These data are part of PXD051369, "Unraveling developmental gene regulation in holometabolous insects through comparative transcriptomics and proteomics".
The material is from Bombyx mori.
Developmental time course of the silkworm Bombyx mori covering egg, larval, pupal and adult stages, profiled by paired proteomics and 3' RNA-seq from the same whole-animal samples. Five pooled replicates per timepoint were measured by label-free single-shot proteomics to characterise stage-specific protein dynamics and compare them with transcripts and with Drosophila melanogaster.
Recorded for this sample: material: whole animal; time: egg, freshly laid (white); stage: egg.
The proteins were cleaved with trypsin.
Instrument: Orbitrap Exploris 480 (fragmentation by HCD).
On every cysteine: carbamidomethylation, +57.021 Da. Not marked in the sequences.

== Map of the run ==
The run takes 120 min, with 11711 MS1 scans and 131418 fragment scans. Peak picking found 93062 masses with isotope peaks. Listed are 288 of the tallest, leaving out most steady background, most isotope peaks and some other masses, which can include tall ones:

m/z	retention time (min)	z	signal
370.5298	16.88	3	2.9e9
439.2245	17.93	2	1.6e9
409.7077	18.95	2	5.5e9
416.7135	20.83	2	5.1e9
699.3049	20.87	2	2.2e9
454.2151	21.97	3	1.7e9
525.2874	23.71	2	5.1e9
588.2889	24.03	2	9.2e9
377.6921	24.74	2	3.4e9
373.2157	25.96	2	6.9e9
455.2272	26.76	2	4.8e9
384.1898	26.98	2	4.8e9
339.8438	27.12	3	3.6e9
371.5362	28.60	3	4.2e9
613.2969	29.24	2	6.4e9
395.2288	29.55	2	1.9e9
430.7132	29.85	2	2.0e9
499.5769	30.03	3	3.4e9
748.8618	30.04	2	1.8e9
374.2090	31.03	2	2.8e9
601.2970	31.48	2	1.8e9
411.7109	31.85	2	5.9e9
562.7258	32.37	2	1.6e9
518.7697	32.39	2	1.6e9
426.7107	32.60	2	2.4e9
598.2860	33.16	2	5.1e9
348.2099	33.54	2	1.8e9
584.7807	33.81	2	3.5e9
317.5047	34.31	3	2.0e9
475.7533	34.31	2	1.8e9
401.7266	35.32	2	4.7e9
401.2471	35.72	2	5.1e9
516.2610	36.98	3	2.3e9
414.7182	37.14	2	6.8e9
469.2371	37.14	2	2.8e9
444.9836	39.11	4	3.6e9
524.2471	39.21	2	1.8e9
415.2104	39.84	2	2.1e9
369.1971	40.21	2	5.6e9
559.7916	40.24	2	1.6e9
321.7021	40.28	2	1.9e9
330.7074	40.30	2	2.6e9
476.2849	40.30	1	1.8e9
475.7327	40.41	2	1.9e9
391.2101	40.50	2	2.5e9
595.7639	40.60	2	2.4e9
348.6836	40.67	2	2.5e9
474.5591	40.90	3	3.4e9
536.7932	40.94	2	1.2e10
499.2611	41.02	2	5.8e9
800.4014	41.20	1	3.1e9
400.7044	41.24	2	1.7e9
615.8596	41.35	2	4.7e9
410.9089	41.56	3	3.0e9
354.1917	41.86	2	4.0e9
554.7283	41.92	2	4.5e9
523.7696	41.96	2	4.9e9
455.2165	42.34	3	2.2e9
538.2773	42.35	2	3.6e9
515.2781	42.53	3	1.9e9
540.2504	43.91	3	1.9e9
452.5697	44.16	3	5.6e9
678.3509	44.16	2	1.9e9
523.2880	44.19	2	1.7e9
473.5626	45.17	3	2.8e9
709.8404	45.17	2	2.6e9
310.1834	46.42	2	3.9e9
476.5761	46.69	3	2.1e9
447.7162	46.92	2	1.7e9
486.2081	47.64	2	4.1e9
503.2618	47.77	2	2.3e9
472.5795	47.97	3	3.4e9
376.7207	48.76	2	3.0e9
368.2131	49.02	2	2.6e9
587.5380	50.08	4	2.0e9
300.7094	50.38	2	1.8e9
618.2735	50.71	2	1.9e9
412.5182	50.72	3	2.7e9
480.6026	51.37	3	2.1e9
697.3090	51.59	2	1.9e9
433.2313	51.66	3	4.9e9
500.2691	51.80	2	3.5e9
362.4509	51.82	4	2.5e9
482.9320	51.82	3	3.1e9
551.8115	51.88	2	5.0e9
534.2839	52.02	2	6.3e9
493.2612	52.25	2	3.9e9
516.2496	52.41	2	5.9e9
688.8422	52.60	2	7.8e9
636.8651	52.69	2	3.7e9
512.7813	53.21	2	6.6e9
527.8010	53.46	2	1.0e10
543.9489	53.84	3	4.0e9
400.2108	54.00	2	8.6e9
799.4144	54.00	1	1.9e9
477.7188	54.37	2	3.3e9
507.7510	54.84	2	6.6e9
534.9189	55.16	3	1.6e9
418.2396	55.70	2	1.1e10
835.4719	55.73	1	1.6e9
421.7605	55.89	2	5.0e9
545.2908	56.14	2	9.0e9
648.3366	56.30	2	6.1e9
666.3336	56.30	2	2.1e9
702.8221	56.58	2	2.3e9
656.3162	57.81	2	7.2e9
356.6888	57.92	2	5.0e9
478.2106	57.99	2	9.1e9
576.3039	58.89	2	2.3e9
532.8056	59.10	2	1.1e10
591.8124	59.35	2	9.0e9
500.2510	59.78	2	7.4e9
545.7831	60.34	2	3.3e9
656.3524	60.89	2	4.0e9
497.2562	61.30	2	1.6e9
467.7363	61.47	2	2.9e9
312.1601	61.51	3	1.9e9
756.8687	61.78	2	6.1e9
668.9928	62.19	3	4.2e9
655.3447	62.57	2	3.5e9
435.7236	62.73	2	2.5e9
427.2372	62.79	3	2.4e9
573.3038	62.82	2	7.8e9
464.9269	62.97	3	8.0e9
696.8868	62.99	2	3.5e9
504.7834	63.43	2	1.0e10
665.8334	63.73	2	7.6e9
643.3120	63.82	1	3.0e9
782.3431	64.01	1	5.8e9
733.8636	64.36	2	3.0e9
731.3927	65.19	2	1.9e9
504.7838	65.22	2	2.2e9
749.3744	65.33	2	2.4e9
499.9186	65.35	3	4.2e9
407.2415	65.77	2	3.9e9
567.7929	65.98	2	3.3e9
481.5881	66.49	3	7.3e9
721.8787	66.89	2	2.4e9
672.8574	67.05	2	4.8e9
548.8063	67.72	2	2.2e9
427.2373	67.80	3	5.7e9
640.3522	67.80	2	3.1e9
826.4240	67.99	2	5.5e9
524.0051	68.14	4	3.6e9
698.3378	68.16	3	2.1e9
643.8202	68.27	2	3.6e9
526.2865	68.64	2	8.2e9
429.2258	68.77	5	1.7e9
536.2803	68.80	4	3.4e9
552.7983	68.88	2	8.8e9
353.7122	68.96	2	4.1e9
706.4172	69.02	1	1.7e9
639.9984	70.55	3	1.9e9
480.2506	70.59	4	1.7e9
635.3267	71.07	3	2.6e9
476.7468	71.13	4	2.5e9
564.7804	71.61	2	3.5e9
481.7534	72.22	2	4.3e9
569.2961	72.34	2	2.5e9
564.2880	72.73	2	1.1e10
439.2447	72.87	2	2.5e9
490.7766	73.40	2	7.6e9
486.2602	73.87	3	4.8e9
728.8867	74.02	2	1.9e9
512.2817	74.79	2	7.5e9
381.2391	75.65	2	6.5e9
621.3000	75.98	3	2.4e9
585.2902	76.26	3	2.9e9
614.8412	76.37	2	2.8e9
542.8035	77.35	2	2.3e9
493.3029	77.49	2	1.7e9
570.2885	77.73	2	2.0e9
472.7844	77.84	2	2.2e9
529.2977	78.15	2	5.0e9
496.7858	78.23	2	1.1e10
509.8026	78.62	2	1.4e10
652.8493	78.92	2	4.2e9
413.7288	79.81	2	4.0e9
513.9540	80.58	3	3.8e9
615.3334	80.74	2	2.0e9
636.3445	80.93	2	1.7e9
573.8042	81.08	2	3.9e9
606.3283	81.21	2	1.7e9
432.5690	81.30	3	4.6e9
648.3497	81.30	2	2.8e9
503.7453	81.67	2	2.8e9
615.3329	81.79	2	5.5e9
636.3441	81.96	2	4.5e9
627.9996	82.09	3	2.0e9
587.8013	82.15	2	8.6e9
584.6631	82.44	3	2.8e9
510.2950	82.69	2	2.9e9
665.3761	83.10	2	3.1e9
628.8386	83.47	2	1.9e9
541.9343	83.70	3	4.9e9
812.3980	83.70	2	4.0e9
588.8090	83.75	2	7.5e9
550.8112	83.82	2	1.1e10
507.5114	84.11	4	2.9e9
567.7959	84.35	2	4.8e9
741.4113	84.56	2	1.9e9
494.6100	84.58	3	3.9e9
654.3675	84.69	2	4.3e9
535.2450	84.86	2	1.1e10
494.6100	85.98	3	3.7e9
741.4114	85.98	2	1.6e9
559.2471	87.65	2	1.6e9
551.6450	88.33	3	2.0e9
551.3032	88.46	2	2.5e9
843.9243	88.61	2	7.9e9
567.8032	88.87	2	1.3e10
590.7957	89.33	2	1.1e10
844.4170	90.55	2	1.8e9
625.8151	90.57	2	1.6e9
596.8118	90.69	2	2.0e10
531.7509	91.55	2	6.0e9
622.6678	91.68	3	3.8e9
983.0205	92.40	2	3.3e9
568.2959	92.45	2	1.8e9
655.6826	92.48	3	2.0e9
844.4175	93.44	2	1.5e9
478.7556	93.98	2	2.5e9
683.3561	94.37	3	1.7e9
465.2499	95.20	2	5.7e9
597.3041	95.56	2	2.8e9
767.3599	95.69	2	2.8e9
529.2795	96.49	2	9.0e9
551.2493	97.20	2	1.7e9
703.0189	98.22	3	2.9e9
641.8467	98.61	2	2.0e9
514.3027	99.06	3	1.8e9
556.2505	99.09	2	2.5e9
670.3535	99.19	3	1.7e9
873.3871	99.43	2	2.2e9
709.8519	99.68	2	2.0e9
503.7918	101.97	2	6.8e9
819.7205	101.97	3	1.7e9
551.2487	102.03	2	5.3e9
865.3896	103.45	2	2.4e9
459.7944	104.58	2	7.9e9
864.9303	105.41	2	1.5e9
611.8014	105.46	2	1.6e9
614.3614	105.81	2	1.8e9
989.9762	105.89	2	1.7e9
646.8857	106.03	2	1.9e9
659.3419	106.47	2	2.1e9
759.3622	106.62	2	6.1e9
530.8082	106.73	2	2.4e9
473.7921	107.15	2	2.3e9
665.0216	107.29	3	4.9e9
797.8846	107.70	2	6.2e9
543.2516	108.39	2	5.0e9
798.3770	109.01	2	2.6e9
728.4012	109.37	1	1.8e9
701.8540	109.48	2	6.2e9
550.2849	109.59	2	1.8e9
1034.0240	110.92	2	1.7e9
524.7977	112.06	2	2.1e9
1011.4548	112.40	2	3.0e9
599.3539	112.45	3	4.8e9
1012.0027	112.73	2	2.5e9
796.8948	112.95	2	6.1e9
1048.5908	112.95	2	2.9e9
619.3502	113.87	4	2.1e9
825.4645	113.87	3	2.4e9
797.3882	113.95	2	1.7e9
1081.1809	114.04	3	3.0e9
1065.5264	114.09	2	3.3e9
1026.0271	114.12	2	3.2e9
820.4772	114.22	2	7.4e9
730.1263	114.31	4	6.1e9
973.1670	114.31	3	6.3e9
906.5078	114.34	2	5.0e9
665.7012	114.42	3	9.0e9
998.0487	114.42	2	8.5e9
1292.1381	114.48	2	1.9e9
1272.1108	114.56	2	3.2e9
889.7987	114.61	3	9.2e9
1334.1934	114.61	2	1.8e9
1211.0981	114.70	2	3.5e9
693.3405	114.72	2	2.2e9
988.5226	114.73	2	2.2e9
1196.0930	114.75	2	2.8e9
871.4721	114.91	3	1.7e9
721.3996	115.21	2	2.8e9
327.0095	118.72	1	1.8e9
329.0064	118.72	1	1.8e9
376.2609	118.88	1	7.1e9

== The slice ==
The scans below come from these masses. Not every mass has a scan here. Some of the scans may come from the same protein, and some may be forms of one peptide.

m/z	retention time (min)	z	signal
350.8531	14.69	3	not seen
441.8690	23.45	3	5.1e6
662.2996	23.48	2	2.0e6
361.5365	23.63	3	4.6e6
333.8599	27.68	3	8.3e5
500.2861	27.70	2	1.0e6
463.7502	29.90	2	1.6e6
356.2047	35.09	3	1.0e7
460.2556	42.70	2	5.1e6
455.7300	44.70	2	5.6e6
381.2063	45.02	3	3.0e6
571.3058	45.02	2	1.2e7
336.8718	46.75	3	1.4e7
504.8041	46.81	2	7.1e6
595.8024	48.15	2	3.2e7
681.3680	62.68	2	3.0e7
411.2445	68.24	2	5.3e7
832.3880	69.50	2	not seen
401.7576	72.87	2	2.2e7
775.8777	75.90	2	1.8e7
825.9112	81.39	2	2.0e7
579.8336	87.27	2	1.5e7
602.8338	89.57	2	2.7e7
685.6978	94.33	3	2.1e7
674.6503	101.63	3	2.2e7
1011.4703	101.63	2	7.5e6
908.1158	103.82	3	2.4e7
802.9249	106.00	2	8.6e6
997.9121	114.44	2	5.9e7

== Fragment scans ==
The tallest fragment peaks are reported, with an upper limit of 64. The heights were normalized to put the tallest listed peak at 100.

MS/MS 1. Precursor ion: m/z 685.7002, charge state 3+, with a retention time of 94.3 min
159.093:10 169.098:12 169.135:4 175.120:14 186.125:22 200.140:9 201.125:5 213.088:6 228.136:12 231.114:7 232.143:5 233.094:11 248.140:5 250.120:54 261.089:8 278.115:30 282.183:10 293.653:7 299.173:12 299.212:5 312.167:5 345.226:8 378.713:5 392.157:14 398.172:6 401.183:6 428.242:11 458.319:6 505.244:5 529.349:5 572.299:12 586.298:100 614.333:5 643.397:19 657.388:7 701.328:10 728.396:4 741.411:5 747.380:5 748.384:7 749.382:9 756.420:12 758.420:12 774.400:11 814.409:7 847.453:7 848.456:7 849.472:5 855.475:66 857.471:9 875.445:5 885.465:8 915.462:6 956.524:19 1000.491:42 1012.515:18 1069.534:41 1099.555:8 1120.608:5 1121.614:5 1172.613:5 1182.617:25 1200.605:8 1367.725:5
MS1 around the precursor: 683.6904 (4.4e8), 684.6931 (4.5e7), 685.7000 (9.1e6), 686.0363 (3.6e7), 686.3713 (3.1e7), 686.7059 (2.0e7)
Sequence: GRPFNIAEDVTPDNAILGR (high, 90%)
Assignments:
175.12  y1
232.14  y2
345.23  y3
529.35  y5
643.40  y6
758.42  y7
855.48  y8
428.24  y8^2+
956.52  y9
572.30  b5
756.42  b7
378.71  b7^2+
885.47  b8
1000.49  b9
1099.56  b10
1200.61  b11
857.47  a8
1172.61  a11
299.17  int(NIA)
398.17  int(PDNA)

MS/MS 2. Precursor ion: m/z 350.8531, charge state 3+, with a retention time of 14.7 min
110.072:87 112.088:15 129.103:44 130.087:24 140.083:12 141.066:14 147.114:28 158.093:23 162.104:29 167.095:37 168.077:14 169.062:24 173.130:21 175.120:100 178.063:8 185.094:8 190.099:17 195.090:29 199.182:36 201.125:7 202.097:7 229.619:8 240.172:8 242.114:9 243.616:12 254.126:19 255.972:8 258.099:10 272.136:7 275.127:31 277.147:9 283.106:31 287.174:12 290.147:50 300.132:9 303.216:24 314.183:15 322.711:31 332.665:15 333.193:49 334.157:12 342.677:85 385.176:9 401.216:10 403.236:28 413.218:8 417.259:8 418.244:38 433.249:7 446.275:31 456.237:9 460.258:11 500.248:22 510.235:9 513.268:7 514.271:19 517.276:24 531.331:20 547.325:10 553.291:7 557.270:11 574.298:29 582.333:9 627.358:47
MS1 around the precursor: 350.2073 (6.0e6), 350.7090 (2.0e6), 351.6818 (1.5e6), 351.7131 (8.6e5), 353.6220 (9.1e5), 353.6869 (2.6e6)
Sequence: HHQTTLGTR (high, 90%)
Assignments:
175.12  y1
333.19  y3
446.28  y4
547.33  y5
275.13  b2
202.10  b3^2+
158.09  y1-17
385.18  b3-18
243.62  b4-18^2+
110.07  immonium H
112.09  immonium R-17

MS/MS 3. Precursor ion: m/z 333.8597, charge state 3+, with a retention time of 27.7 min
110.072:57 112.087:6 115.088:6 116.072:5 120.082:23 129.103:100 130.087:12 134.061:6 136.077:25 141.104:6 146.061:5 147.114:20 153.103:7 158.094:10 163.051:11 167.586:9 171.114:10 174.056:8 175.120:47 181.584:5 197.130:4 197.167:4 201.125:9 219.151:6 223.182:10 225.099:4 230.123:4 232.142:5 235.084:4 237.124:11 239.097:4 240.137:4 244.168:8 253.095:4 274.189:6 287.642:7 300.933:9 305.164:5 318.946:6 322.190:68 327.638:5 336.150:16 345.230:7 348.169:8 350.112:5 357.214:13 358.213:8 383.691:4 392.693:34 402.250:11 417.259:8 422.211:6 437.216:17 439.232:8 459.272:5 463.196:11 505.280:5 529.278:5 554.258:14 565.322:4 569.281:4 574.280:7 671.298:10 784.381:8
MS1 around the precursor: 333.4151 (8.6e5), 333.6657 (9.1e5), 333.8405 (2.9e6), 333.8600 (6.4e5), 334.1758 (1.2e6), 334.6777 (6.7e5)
Sequence: KDLPSNAVR (high, 90%)
Assignments:
175.12  y1
274.19  y2
345.23  y3
459.27  y4
357.21  b3
158.09  y1-17
529.28  y5-17
112.09  immonium R-17

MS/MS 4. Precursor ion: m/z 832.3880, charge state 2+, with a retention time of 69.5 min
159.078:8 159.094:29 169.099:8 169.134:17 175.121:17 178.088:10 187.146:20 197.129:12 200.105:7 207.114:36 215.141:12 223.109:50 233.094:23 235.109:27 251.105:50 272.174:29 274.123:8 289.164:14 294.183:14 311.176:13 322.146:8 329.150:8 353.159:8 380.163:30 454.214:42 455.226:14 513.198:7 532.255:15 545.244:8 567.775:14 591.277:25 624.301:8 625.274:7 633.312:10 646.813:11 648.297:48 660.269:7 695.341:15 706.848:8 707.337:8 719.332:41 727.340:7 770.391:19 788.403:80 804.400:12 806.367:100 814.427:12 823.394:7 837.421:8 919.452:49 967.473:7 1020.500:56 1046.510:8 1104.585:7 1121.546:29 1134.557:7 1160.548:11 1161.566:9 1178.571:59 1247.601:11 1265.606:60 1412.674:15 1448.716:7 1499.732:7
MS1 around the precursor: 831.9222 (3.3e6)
Sequence: YSFSGTTLSAGHCFK isolated at M+1 (very high, 99%)
Assignments:
294.18  y2
454.21  y3
591.28  y4
648.30  y5
719.33  y6
806.37  y7
919.45  y8
1020.50  y9
1121.55  y10
1178.57  y11
1265.61  y12
1412.67  y13
251.11  b2
1247.60  y12-18
624.30  y12-18^2+
233.09  b2-18
380.16  b3-18
223.11  a2
159.08  int(GT)
187.15  int(TL-28)
197.13  int(TL-18)
207.11  int(SF-28)
215.14  int(TL)
235.11  int(SF)
353.16  int(SAGH)

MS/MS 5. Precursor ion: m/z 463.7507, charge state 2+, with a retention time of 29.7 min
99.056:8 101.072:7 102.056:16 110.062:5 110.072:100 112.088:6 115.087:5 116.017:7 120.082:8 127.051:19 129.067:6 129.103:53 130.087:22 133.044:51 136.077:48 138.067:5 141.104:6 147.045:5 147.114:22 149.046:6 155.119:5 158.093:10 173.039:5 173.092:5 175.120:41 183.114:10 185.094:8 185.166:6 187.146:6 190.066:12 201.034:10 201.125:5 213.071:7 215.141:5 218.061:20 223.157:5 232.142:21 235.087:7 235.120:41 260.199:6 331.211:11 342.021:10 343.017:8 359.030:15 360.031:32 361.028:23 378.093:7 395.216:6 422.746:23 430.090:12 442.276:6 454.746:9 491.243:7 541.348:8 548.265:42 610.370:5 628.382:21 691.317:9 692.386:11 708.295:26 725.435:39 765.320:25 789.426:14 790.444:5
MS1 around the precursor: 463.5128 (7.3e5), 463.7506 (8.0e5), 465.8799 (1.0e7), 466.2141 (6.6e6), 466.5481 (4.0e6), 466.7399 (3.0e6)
Sequence: HPSVLAM(+15.99)R (high, 90%)
Assignments:
175.12  y1
692.39  y6
789.43  y7
395.22  y7^2+
235.12  b2
158.09  y1-17
442.28  y4-64
541.35  y5-64
628.38  y6-64
725.44  y7-64
454.75  precursor-18^2+
110.07  immonium H
112.09  immonium R-17

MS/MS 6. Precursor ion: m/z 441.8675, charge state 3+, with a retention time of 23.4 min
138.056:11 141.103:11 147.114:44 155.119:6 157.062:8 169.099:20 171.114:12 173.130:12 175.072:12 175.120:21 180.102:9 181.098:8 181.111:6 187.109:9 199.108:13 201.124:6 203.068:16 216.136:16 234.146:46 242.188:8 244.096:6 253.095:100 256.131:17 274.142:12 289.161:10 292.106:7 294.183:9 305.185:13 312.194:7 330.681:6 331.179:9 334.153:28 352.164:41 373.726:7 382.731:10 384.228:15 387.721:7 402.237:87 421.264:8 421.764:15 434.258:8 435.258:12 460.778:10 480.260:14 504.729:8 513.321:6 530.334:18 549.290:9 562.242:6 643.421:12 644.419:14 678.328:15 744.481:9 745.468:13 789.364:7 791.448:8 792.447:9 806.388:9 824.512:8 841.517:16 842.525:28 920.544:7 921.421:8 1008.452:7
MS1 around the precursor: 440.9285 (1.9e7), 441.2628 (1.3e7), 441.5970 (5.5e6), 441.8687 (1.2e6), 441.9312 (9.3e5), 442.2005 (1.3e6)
Sequence: LSDSDQEDMKR (high, 90%)
Assignments:
175.12  y1
434.26  y3
549.29  y4
678.33  y5
806.39  y6
921.42  y7
1008.45  y8
504.73  y8^2+
562.24  y9^2+
201.12  b2
789.36  y6-17
173.13  a2
Apparently also in the isolation window: HDVKPTLKPASK (3+, m/z 440.93): y1 147.11, y2 234.15, b2 253.10, y3 305.19, b3 352.16, y4 402.24, b4 480.26, y5 530.33, y6 643.42, b7 791.45, y8 841.52

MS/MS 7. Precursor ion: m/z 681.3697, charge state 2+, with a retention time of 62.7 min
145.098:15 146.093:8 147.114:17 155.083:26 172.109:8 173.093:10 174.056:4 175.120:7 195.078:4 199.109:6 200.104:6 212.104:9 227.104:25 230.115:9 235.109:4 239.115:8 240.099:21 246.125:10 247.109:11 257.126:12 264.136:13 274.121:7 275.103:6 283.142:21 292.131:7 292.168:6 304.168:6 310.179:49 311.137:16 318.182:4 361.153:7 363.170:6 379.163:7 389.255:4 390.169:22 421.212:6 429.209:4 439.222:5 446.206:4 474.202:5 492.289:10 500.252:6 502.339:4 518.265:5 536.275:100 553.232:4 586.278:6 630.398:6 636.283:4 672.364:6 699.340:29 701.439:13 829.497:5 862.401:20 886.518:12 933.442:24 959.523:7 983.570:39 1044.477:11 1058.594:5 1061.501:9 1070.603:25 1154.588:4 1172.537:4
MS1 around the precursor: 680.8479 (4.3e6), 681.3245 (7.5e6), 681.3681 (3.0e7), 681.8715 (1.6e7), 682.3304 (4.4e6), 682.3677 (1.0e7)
Sequence: QYSPGQAQLTLR (high, 90%)
Assignments:
175.12  y1
389.26  y3
502.34  y4
630.40  y5
701.44  y6
829.50  y7
886.52  y8
983.57  y9
492.29  y9^2+
1070.60  y10
292.13  b2
379.16  b3
274.12  b2-18
275.10  b2-17
361.15  b3-18
264.14  a2
672.36  precursor-18^2+
257.13  int(GQA)
283.14  int(PGQ)

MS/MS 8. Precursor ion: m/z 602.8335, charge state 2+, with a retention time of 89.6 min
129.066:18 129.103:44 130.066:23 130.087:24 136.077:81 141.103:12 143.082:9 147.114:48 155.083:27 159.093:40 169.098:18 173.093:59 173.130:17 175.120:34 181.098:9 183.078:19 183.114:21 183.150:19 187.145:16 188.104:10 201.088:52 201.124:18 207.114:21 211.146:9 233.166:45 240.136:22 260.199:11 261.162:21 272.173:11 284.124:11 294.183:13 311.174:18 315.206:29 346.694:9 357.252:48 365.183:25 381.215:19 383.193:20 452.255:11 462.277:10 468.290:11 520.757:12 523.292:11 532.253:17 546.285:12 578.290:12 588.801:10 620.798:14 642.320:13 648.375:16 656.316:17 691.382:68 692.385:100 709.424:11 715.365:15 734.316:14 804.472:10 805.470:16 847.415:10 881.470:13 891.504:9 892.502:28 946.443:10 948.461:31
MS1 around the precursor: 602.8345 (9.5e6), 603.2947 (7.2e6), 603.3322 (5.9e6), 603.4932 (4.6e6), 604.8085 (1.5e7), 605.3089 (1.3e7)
Sequence: EALSLPAAASFK (very high, 99%)
Assignments:
147.11  y1
294.18  y2
381.22  y3
452.26  y4
523.29  y5
691.38  y7
804.47  y8
891.50  y9
201.09  b2
129.10  y1-18
130.09  y1-17
183.08  b2-18
383.19  b4-18
173.09  a2
240.14  int(PAA)
311.17  int(PAAA)

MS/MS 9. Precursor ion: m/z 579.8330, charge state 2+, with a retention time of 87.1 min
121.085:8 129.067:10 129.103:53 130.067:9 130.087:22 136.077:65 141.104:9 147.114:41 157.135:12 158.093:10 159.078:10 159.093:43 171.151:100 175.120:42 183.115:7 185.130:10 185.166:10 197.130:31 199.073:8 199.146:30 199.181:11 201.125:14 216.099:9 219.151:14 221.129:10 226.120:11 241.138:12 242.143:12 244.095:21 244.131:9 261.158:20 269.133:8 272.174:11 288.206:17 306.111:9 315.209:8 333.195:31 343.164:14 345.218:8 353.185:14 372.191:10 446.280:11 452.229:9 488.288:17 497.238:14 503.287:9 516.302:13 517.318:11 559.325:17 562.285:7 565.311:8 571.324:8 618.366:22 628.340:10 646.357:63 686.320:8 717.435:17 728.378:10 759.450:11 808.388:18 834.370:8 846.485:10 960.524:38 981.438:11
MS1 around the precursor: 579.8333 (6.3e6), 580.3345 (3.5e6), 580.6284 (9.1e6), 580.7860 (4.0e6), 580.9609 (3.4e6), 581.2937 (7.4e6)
Sequence: VVNEVTALWK (very high, 99%)
Assignments:
147.11  y1
333.20  y2
446.28  y3
517.32  y4
618.37  y5
717.44  y6
846.49  y7
960.52  y8
199.15  b2
129.10  y1-18
130.09  y1-17
171.15  a2
571.32  precursor-17^2+
343.16  int(VNE)
159.09  immonium W

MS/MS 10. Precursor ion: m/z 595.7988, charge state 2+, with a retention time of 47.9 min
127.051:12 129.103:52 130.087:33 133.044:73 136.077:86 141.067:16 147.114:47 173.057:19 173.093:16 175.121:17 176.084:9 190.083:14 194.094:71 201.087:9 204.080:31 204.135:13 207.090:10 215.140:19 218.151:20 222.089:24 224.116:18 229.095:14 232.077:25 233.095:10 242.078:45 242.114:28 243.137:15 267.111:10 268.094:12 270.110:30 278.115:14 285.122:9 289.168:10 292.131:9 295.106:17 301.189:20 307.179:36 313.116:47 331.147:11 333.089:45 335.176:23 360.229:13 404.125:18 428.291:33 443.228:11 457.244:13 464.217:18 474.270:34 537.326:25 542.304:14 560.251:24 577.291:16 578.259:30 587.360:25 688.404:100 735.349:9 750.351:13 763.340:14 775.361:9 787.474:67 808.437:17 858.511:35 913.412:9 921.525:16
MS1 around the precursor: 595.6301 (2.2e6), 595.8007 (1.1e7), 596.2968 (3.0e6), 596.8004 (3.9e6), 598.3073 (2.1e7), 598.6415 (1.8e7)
Sequence: GDCAVTINNVK (very high, 99%)
Assignments:
147.11  y1
360.23  y3
474.27  y4
587.36  y5
688.40  y6
787.47  y7
858.51  y8
173.06  b2
333.09  b3
404.13  b4
129.10  y1-18
130.09  y1-17
457.24  y4-17
331.15  int(CAV)
443.23  int(TINN)
133.04  immonium C(cam)

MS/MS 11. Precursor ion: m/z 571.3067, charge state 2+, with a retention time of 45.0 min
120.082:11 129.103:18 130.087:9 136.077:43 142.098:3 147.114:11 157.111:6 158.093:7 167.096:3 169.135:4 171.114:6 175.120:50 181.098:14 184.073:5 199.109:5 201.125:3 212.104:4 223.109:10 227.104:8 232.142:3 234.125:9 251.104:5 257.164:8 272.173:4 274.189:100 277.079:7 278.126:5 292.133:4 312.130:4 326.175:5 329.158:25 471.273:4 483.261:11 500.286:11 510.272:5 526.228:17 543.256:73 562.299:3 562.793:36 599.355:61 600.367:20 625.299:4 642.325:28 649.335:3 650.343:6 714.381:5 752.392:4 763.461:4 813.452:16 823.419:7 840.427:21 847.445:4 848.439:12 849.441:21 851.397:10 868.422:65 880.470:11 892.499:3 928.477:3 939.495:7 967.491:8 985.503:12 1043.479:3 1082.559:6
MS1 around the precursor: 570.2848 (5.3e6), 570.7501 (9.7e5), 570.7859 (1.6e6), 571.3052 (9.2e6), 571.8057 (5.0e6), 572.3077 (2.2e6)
Sequence: RGDVDVPEVR (very high, 99%)
Assignments:
175.12  y1
274.19  y2
500.29  y4
599.36  y5
714.38  y6
813.45  y7
928.48  y8
985.50  y9
329.16  b3
543.26  b5
642.33  b6
868.42  b8
967.49  b9
157.11  y1-18
158.09  y1-17
257.16  y2-17
483.26  y4-17
312.13  b3-17
526.23  b5-17
625.30  b6-17
851.40  b8-17
840.43  a8
939.50  a9
562.30  precursor-18^2+
562.79  precursor-17^2+
199.11  int(PE-28)
227.10  int(PE)
326.18  int(VPE)

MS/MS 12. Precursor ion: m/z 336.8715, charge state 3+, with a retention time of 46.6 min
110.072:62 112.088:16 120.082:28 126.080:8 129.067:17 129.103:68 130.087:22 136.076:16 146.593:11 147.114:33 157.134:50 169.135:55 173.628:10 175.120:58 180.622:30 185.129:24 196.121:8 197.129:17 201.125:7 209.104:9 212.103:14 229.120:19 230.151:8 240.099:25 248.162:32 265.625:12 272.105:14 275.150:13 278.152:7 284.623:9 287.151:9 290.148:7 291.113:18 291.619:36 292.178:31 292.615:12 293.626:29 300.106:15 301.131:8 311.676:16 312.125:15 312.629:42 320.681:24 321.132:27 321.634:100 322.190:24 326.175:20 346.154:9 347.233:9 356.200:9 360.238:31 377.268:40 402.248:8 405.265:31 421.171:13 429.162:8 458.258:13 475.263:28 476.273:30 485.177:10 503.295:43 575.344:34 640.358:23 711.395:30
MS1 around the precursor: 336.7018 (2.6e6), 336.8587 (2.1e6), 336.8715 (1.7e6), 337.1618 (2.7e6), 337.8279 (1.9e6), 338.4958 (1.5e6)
Sequence: IALAHTNLR (very high, 99%)
Assignments:
175.12  y1
402.25  y3
503.30  y4
640.36  y5
320.68  y5^2+
711.40  y6
356.20  y6^2+
185.13  b2
311.68  y5-18^2+
157.13  a2
322.19  int(LAH)
110.07  immonium H
112.09  immonium R-17

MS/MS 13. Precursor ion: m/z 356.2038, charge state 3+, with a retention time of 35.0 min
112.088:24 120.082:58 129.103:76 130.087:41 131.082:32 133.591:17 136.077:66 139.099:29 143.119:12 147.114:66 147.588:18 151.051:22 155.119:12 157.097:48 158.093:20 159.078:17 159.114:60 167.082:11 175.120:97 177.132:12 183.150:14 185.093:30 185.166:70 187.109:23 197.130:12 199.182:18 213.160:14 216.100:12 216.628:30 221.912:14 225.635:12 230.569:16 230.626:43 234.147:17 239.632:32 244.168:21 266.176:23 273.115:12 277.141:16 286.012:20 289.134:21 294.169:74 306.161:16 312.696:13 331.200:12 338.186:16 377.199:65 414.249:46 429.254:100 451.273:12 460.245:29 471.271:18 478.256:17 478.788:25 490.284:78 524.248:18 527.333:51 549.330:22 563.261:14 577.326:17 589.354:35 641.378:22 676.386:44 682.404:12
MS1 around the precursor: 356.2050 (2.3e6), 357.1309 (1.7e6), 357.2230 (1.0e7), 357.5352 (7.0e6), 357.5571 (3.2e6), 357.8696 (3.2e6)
Sequence: RHPSVLAMR (very high, 99%)
Assignments:
175.12  y1
306.16  y2
377.20  y3
490.28  y4
589.35  y5
676.39  y6
294.17  b2
147.59  b2^2+
478.26  b4
239.63  b4^2+
577.33  b5
158.09  y1-17
289.13  y2-17
277.14  b2-17
187.11  b3-18^2+
460.25  b4-18
230.63  b4-18^2+
266.18  a2
549.33  a5
112.09  immonium R-17

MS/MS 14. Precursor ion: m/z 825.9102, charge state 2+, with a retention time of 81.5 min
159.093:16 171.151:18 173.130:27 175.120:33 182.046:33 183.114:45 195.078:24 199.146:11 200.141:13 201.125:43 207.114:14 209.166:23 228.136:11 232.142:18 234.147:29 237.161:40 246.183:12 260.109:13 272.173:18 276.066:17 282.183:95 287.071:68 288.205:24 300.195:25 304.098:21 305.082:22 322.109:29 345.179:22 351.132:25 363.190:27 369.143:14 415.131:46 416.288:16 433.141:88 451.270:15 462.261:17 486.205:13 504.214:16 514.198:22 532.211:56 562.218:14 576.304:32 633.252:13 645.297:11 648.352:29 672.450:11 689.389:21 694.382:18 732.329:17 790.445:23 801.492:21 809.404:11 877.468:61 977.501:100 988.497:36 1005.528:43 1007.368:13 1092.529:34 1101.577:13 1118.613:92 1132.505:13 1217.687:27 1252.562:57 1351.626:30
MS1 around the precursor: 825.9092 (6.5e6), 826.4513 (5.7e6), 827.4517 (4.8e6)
Sequence: VTVVCDPADYDAVVK (very high, 99%)
Assignments:
246.18  y2
416.29  y4
694.38  y6
809.40  y7
977.50  y9
1092.53  y10
1252.56  y11
1351.63  y12
201.13  b2
300.20  b3
183.11  b2-18
282.18  b3-18
173.13  a2
562.22  int(PADYD)
633.25  int(PADYDA)

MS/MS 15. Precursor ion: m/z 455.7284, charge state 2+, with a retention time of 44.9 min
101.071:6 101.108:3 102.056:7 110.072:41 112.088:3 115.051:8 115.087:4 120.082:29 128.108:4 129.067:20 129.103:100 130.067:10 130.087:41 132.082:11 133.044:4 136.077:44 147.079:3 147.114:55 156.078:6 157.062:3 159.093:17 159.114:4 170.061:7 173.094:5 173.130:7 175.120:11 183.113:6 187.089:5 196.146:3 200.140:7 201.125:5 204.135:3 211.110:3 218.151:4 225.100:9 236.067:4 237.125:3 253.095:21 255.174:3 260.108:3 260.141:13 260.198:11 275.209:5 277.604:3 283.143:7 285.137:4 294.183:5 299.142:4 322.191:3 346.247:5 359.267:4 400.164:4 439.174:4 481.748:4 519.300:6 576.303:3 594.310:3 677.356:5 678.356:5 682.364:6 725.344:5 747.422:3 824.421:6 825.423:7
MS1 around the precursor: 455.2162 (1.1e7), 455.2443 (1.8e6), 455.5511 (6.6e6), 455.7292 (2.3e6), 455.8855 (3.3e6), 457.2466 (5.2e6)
Sequence: GGNYCVLK (very high, 99%)
Assignments:
147.11  y1
260.20  y2
359.27  y3
519.30  y4
682.36  y5
115.05  b2
129.10  y1-18
130.09  y1-17
101.11  immonium K
133.04  immonium C(cam)
136.08  immonium Y

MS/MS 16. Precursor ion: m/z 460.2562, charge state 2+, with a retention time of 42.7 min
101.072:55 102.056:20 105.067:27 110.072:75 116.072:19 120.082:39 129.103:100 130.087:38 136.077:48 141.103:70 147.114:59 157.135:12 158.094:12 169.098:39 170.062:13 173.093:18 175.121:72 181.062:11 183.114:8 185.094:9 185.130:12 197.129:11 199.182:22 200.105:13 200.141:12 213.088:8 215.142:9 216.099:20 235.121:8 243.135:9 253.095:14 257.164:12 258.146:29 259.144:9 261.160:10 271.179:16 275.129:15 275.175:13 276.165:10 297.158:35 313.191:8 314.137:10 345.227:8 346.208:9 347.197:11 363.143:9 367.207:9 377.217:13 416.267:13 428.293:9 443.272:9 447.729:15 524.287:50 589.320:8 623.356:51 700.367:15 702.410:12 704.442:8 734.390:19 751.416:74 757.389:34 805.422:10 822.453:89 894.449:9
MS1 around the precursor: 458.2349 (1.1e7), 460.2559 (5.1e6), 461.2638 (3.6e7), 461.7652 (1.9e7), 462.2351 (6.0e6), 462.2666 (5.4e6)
Sequence: PAQVFTTR (very high, 99%)
Assignments:
175.12  y1
377.22  y3
524.29  y4
623.36  y5
751.42  y6
822.45  y7
169.10  b2
297.16  b3
158.09  y1-17
259.14  y2-17
734.39  y6-17
367.21  y6-18^2+
805.42  y7-17
141.10  a2
101.07  immonium Q
120.08  immonium F

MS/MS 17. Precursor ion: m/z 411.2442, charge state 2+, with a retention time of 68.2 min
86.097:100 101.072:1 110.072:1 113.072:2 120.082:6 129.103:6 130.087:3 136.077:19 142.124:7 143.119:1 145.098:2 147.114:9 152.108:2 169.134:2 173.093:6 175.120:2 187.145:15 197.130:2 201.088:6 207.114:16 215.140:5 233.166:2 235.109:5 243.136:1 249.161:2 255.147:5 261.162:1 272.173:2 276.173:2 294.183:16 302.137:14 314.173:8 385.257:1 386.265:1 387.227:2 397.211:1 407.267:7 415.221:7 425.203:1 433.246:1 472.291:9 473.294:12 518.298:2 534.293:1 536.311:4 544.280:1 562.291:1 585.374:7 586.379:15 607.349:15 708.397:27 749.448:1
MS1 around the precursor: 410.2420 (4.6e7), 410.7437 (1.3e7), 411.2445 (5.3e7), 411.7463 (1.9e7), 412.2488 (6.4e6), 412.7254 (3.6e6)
Sequence: ITAELFK (very high, 99%)
Assignments:
147.11  y1
294.18  y2
407.27  y3
536.31  y4
607.35  y5
708.40  y6
215.14  b2
415.22  b4
129.10  y1-18
130.09  y1-17
276.17  y2-18
518.30  y4-18
197.13  b2-18
397.21  b4-18
187.15  a2
387.23  a4
145.10  int(TA-28)
173.09  int(TA)
201.09  int(AE)
233.17  int(LF-28)
243.14  int(EL)
261.16  int(LF)
302.14  int(TAE)
314.17  int(AEL)
86.10  immonium L/I
120.08  immonium F

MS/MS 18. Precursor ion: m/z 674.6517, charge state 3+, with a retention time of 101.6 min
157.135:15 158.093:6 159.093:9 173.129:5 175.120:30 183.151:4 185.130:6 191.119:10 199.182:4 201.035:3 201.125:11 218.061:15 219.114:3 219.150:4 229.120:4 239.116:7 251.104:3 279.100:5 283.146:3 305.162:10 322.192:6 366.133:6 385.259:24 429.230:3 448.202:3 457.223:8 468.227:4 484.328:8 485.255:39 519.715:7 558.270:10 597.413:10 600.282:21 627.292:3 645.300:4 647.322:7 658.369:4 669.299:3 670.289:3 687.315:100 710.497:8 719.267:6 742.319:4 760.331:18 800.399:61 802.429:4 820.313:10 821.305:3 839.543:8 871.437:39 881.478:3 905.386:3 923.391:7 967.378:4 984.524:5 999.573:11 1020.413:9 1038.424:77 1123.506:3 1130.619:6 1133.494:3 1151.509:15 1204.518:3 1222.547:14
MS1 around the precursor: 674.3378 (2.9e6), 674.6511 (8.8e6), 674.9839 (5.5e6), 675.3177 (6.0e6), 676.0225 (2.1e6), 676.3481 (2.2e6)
Sequence: AFTHTSDYDLAISDYFR (very high, 99%)
Assignments:
175.12  y1
322.19  y2
485.26  y3
600.28  y4
687.32  y5
800.40  y6
871.44  y7
984.52  y8
219.11  b2
457.22  b4
558.27  b5
645.30  b6
760.33  b7
923.39  b8
1038.42  b9
519.72  b9^2+
1151.51  b10
1222.55  b11
158.09  y1-17
305.16  y2-17
468.23  y3-17
669.30  y5-18
670.29  y5-17
627.29  b6-18
742.32  b7-18
905.39  b8-18
1020.41  b9-18
1133.49  b10-18
191.12  a2
429.23  a4
1123.51  a10
157.14  int(LA-28)
173.13  int(IS-28)
185.13  int(LA)
201.13  int(IS)
229.12  int(DL)
239.12  int(TH)
251.10  int(DY-28)
279.10  int(DY)
366.13  int(SDY)

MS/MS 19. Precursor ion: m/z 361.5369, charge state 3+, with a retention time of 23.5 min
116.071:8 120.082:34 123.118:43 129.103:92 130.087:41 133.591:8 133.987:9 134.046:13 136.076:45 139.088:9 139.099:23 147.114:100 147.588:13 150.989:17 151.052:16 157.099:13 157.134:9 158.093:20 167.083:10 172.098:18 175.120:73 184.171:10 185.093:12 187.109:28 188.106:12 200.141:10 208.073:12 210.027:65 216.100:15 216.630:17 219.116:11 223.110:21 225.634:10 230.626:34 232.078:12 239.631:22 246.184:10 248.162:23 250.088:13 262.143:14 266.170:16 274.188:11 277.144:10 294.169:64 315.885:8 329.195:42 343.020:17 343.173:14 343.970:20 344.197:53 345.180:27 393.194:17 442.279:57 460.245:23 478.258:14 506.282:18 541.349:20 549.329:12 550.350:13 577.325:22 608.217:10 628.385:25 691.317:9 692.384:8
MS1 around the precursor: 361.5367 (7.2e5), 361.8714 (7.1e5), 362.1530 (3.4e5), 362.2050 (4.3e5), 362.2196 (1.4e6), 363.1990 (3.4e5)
Against scan 13, this peptide measures about 16.00 Da heavier. The peaks in common include scan 13's b2, b2^2+, b4, b4^2+, b5 and y1. Moved by the same mass: scan 13's y3 to 393.19, y4 to 506.28, y6 to 692.38.
Sequence: RHPSVLAM(+15.99)R (very high, 99%)
Assignments:
175.12  y1
393.19  y3
506.28  y4
692.38  y6
294.17  b2
147.59  b2^2+
478.26  b4
239.63  b4^2+
577.33  b5
158.09  y1-17
329.20  y3-64
442.28  y4-64
541.35  y5-64
628.39  y6-64
277.14  b2-17
187.11  b3-18^2+
460.25  b4-18
230.63  b4-18^2+
549.33  a5

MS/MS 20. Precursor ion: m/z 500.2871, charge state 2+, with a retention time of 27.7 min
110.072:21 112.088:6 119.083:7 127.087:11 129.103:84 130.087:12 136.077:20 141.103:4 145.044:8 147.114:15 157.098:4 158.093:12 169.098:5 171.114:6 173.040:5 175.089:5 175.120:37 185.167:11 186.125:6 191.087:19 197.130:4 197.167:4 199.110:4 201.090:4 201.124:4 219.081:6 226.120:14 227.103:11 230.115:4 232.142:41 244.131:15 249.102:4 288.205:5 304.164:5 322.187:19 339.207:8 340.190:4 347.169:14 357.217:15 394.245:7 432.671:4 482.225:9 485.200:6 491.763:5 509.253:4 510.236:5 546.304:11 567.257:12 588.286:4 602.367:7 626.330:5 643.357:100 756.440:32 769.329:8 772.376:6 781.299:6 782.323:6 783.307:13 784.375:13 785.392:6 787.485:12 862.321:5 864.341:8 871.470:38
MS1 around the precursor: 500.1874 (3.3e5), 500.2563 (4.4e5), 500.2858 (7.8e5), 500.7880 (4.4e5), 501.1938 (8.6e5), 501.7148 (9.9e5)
Sequence: KDLPSNAVR (very high, 99%)
Assignments:
175.12  y1
546.30  y5
643.36  y6
756.44  y7
871.47  y8
244.13  b2
357.22  b3
158.09  y1-17
626.33  y6-17
226.12  b2-18
227.10  b2-17
339.21  b3-18
340.19  b3-17
112.09  immonium R-17

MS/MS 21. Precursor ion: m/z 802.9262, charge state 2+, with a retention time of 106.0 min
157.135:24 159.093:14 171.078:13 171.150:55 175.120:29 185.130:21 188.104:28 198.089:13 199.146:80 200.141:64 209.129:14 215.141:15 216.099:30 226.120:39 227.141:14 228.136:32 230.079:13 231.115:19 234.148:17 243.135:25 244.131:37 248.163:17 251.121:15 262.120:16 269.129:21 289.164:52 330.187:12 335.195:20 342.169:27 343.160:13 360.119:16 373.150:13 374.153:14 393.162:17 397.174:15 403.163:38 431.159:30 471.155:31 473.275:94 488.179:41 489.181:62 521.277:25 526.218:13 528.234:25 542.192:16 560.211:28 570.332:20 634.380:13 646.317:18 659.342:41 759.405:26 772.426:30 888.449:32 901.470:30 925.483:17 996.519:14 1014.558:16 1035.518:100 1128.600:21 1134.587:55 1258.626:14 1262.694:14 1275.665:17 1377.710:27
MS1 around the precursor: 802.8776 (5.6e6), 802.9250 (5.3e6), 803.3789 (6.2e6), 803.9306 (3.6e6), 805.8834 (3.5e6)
Sequence: VVMFNLEIGEPQTK (very high, 99%)
Assignments:
248.16  y2
473.28  y4
659.34  y6
772.43  y7
901.47  y8
1014.56  y9
1128.60  y10
1275.67  y11
199.15  b2
330.19  b3
171.15  a2
393.16  int(MFN)

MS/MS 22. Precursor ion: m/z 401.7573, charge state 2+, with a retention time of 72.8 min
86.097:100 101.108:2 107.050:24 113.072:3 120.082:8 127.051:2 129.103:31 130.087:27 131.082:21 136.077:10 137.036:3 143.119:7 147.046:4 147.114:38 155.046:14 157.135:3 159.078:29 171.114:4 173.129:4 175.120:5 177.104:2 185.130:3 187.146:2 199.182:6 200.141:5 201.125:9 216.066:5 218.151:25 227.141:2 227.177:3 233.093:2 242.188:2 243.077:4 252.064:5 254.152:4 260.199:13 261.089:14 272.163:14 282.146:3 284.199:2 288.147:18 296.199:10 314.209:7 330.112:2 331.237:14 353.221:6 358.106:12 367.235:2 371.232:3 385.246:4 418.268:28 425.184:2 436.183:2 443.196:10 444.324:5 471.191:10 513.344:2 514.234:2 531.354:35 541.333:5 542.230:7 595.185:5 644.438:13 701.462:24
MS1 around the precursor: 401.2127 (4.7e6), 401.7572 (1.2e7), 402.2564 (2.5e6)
Sequence: TGLLSLAK (very high, 99%)
Assignments:
147.11  y1
218.15  y2
331.24  y3
418.27  y4
531.35  y5
644.44  y6
701.46  y7
159.08  b2
272.16  b3
385.25  b4
129.10  y1-18
130.09  y1-17
200.14  y2-18
201.13  y2-17
314.21  y3-17
513.34  y5-18
254.15  b3-18
367.24  b4-18
131.08  a2
143.12  int(GL-28)
157.14  int(LA-28)
171.11  int(GL)
185.13  int(LA)
199.18  int(LL-28)
227.18  int(LL)
284.20  int(GLL)
371.23  int(GLLS)
86.10  immonium L/I
101.11  immonium K

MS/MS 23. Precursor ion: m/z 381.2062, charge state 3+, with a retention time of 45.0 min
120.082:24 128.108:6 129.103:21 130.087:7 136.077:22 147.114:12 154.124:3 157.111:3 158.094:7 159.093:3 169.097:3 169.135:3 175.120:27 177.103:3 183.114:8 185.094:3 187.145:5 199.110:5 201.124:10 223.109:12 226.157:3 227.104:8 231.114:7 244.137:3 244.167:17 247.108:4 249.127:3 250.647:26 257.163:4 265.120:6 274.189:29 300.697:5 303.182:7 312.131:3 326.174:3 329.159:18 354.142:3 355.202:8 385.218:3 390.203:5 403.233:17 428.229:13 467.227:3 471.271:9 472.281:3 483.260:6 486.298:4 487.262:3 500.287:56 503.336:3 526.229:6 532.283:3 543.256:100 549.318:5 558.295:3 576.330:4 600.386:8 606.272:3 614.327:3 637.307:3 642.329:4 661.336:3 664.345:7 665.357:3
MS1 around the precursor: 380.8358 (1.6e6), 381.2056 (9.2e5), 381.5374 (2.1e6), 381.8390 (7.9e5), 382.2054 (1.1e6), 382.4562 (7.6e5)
The same neutral mass as scan 11, in a different charge state and at about the same time. The peaks in common include that scan's b3, b5, b6, y1, y2 and y4.
Sequence: RGDVDVPEVR (very high, 99%)
Assignments:
175.12  y1
274.19  y2
403.23  y3
500.29  y4
250.65  y4^2+
329.16  b3
428.23  b4
543.26  b5
642.33  b6
157.11  y1-18
158.09  y1-17
257.16  y2-17
385.22  y3-18
483.26  y4-17
312.13  b3-17
526.23  b5-17
614.33  a6
199.11  int(PE-28)
227.10  int(PE)
326.17  int(VPE)

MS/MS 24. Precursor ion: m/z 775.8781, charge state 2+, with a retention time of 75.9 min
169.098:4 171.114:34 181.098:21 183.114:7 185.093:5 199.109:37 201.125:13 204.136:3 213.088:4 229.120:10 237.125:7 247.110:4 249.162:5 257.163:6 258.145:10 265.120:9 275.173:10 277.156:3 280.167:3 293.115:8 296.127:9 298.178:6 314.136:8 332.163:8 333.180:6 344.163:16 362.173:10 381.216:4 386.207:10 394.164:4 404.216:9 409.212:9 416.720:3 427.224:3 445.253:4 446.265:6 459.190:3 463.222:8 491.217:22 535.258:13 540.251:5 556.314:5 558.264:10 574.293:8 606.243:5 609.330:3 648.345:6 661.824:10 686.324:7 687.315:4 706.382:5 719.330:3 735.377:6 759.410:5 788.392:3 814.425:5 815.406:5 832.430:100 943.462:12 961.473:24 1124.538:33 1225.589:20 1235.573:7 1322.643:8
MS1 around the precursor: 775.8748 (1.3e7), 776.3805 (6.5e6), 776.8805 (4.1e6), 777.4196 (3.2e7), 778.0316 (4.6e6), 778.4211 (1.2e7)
Sequence: IDPTYEPSLMEQK (very high, 99%)
Assignments:
275.17  y2
404.22  y3
535.26  y4
648.35  y5
735.38  y6
832.43  y7
416.72  y7^2+
961.47  y8
1124.54  y9
1225.59  y10
1322.64  y11
661.82  y11^2+
229.12  b2
427.22  b4
719.33  b6
257.16  y2-18
258.15  y2-17
386.21  y3-18
814.43  y7-18
815.41  y7-17
943.46  y8-18
409.21  b4-18
201.13  a2
298.18  a3
171.11  int(PT-28)
181.10  int(PT-18)
185.09  int(PS)
199.11  int(PT)
213.09  int(DP)
237.13  int(TY-28)
247.11  int(TY-18)
265.12  int(TY)
293.12  int(YE)
296.13  int(DPT-18)
314.14  int(DPT)
344.16  int(PTY-18)
362.17  int(PTY)
394.16  int(TYE)
491.22  int(PTYE)
558.26  int(PSLME)
686.32  int(PSLMEQ)

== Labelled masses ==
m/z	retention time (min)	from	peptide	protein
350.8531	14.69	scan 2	HHQTTLGTR	Bifunctional purine biosynthesis protein ATIC (A0A8R2HNV9)
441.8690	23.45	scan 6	LSDSDQEDMKR	Bifunctional purine biosynthesis protein ATIC (A0A8R2HNV9)
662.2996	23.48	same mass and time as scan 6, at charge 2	LSDSDQEDMKR	Bifunctional purine biosynthesis protein ATIC (A0A8R2HNV9)
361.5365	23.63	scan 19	RHPSVLAM(+15.99)R	Bifunctional purine biosynthesis protein ATIC (A0A8R2HNV9)
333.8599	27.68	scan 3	KDLPSNAVR	Bifunctional purine biosynthesis protein ATIC (A0A8R2HNV9)
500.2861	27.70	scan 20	KDLPSNAVR	Bifunctional purine biosynthesis protein ATIC (A0A8R2HNV9)
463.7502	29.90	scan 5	HPSVLAM(+15.99)R	Bifunctional purine biosynthesis protein ATIC (A0A8R2HNV9)
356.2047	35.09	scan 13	RHPSVLAMR	Bifunctional purine biosynthesis protein ATIC (A0A8R2HNV9)
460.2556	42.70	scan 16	PAQVFTTR	Bifunctional purine biosynthesis protein ATIC (A0A8R2HNV9)
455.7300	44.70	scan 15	GGNYCVLK	Bifunctional purine biosynthesis protein ATIC (A0A8R2HNV9)
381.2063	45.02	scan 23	RGDVDVPEVR	Immunoglobulin domain-containing protein (A0A8R2C6M8)
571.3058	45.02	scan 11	RGDVDVPEVR	Immunoglobulin domain-containing protein (A0A8R2C6M8)
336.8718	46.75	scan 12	IALAHTNLR	Bifunctional purine biosynthesis protein ATIC (A0A8R2HNV9)
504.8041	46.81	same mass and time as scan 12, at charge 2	IALAHTNLR	Bifunctional purine biosynthesis protein ATIC (A0A8R2HNV9)
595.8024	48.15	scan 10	GDCAVTINNVK	Immunoglobulin domain-containing protein (A0A8R2C6M8)
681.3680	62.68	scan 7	QYSPGQAQLTLR	Bifunctional purine biosynthesis protein ATIC (A0A8R2HNV9)
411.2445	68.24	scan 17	ITAELFK	Bifunctional purine biosynthesis protein ATIC (A0A8R2HNV9)
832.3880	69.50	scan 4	YSFSGTTLSAGHCFK isolated at M+1	Immunoglobulin domain-containing protein (A0A8R2C6M8)
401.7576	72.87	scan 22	TGLLSLAK	Bifunctional purine biosynthesis protein ATIC (A0A8R2HNV9)
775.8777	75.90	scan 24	IDPTYEPSLMEQK	Bifunctional purine biosynthesis protein ATIC (A0A8R2HNV9)
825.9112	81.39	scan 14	VTVVCDPADYDAVVK	Bifunctional purine biosynthesis protein ATIC (A0A8R2HNV9)
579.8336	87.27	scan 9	VVNEVTALWK	Immunoglobulin domain-containing protein (A0A8R2C6M8)
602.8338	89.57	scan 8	EALSLPAAASFK	Bifunctional purine biosynthesis protein ATIC (A0A8R2HNV9)
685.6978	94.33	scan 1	GRPFNIAEDVTPDNAILGR	Immunoglobulin domain-containing protein (A0A8R2C6M8)
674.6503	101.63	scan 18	AFTHTSDYDLAISDYFR	Bifunctional purine biosynthesis protein ATIC (A0A8R2HNV9)
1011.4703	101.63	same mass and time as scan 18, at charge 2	AFTHTSDYDLAISDYFR	Bifunctional purine biosynthesis protein ATIC (A0A8R2HNV9)
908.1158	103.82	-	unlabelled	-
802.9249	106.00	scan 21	VVMFNLEIGEPQTK	GOLD domain-containing protein (A0A8R1WLI1)
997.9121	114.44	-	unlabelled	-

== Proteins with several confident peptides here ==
- Scans 1, 4, 9, 10, 11 and 23: 5 peptides of Immunoglobulin domain-containing protein (A0A8R2C6M8). These scans cover residues 70-84, 117-126, 159-177, 189-199 and 286-295 of its 308 residues.
- Scans 2, 3, 5, 6, 7, 8, 12, 13, 14, 15, 16, 17, 18, 19, 20, 22 and 24: 15 peptides of Bifunctional purine biosynthesis protein ATIC (A0A8R2HNV9). These scans cover residues 16-23, 81-91, 143-157, 164-172, 179-195, 197-208, 217-224, 256-267, 357-377, 393-399, 406-414, 467-475 and 579-587 of its 591 residues.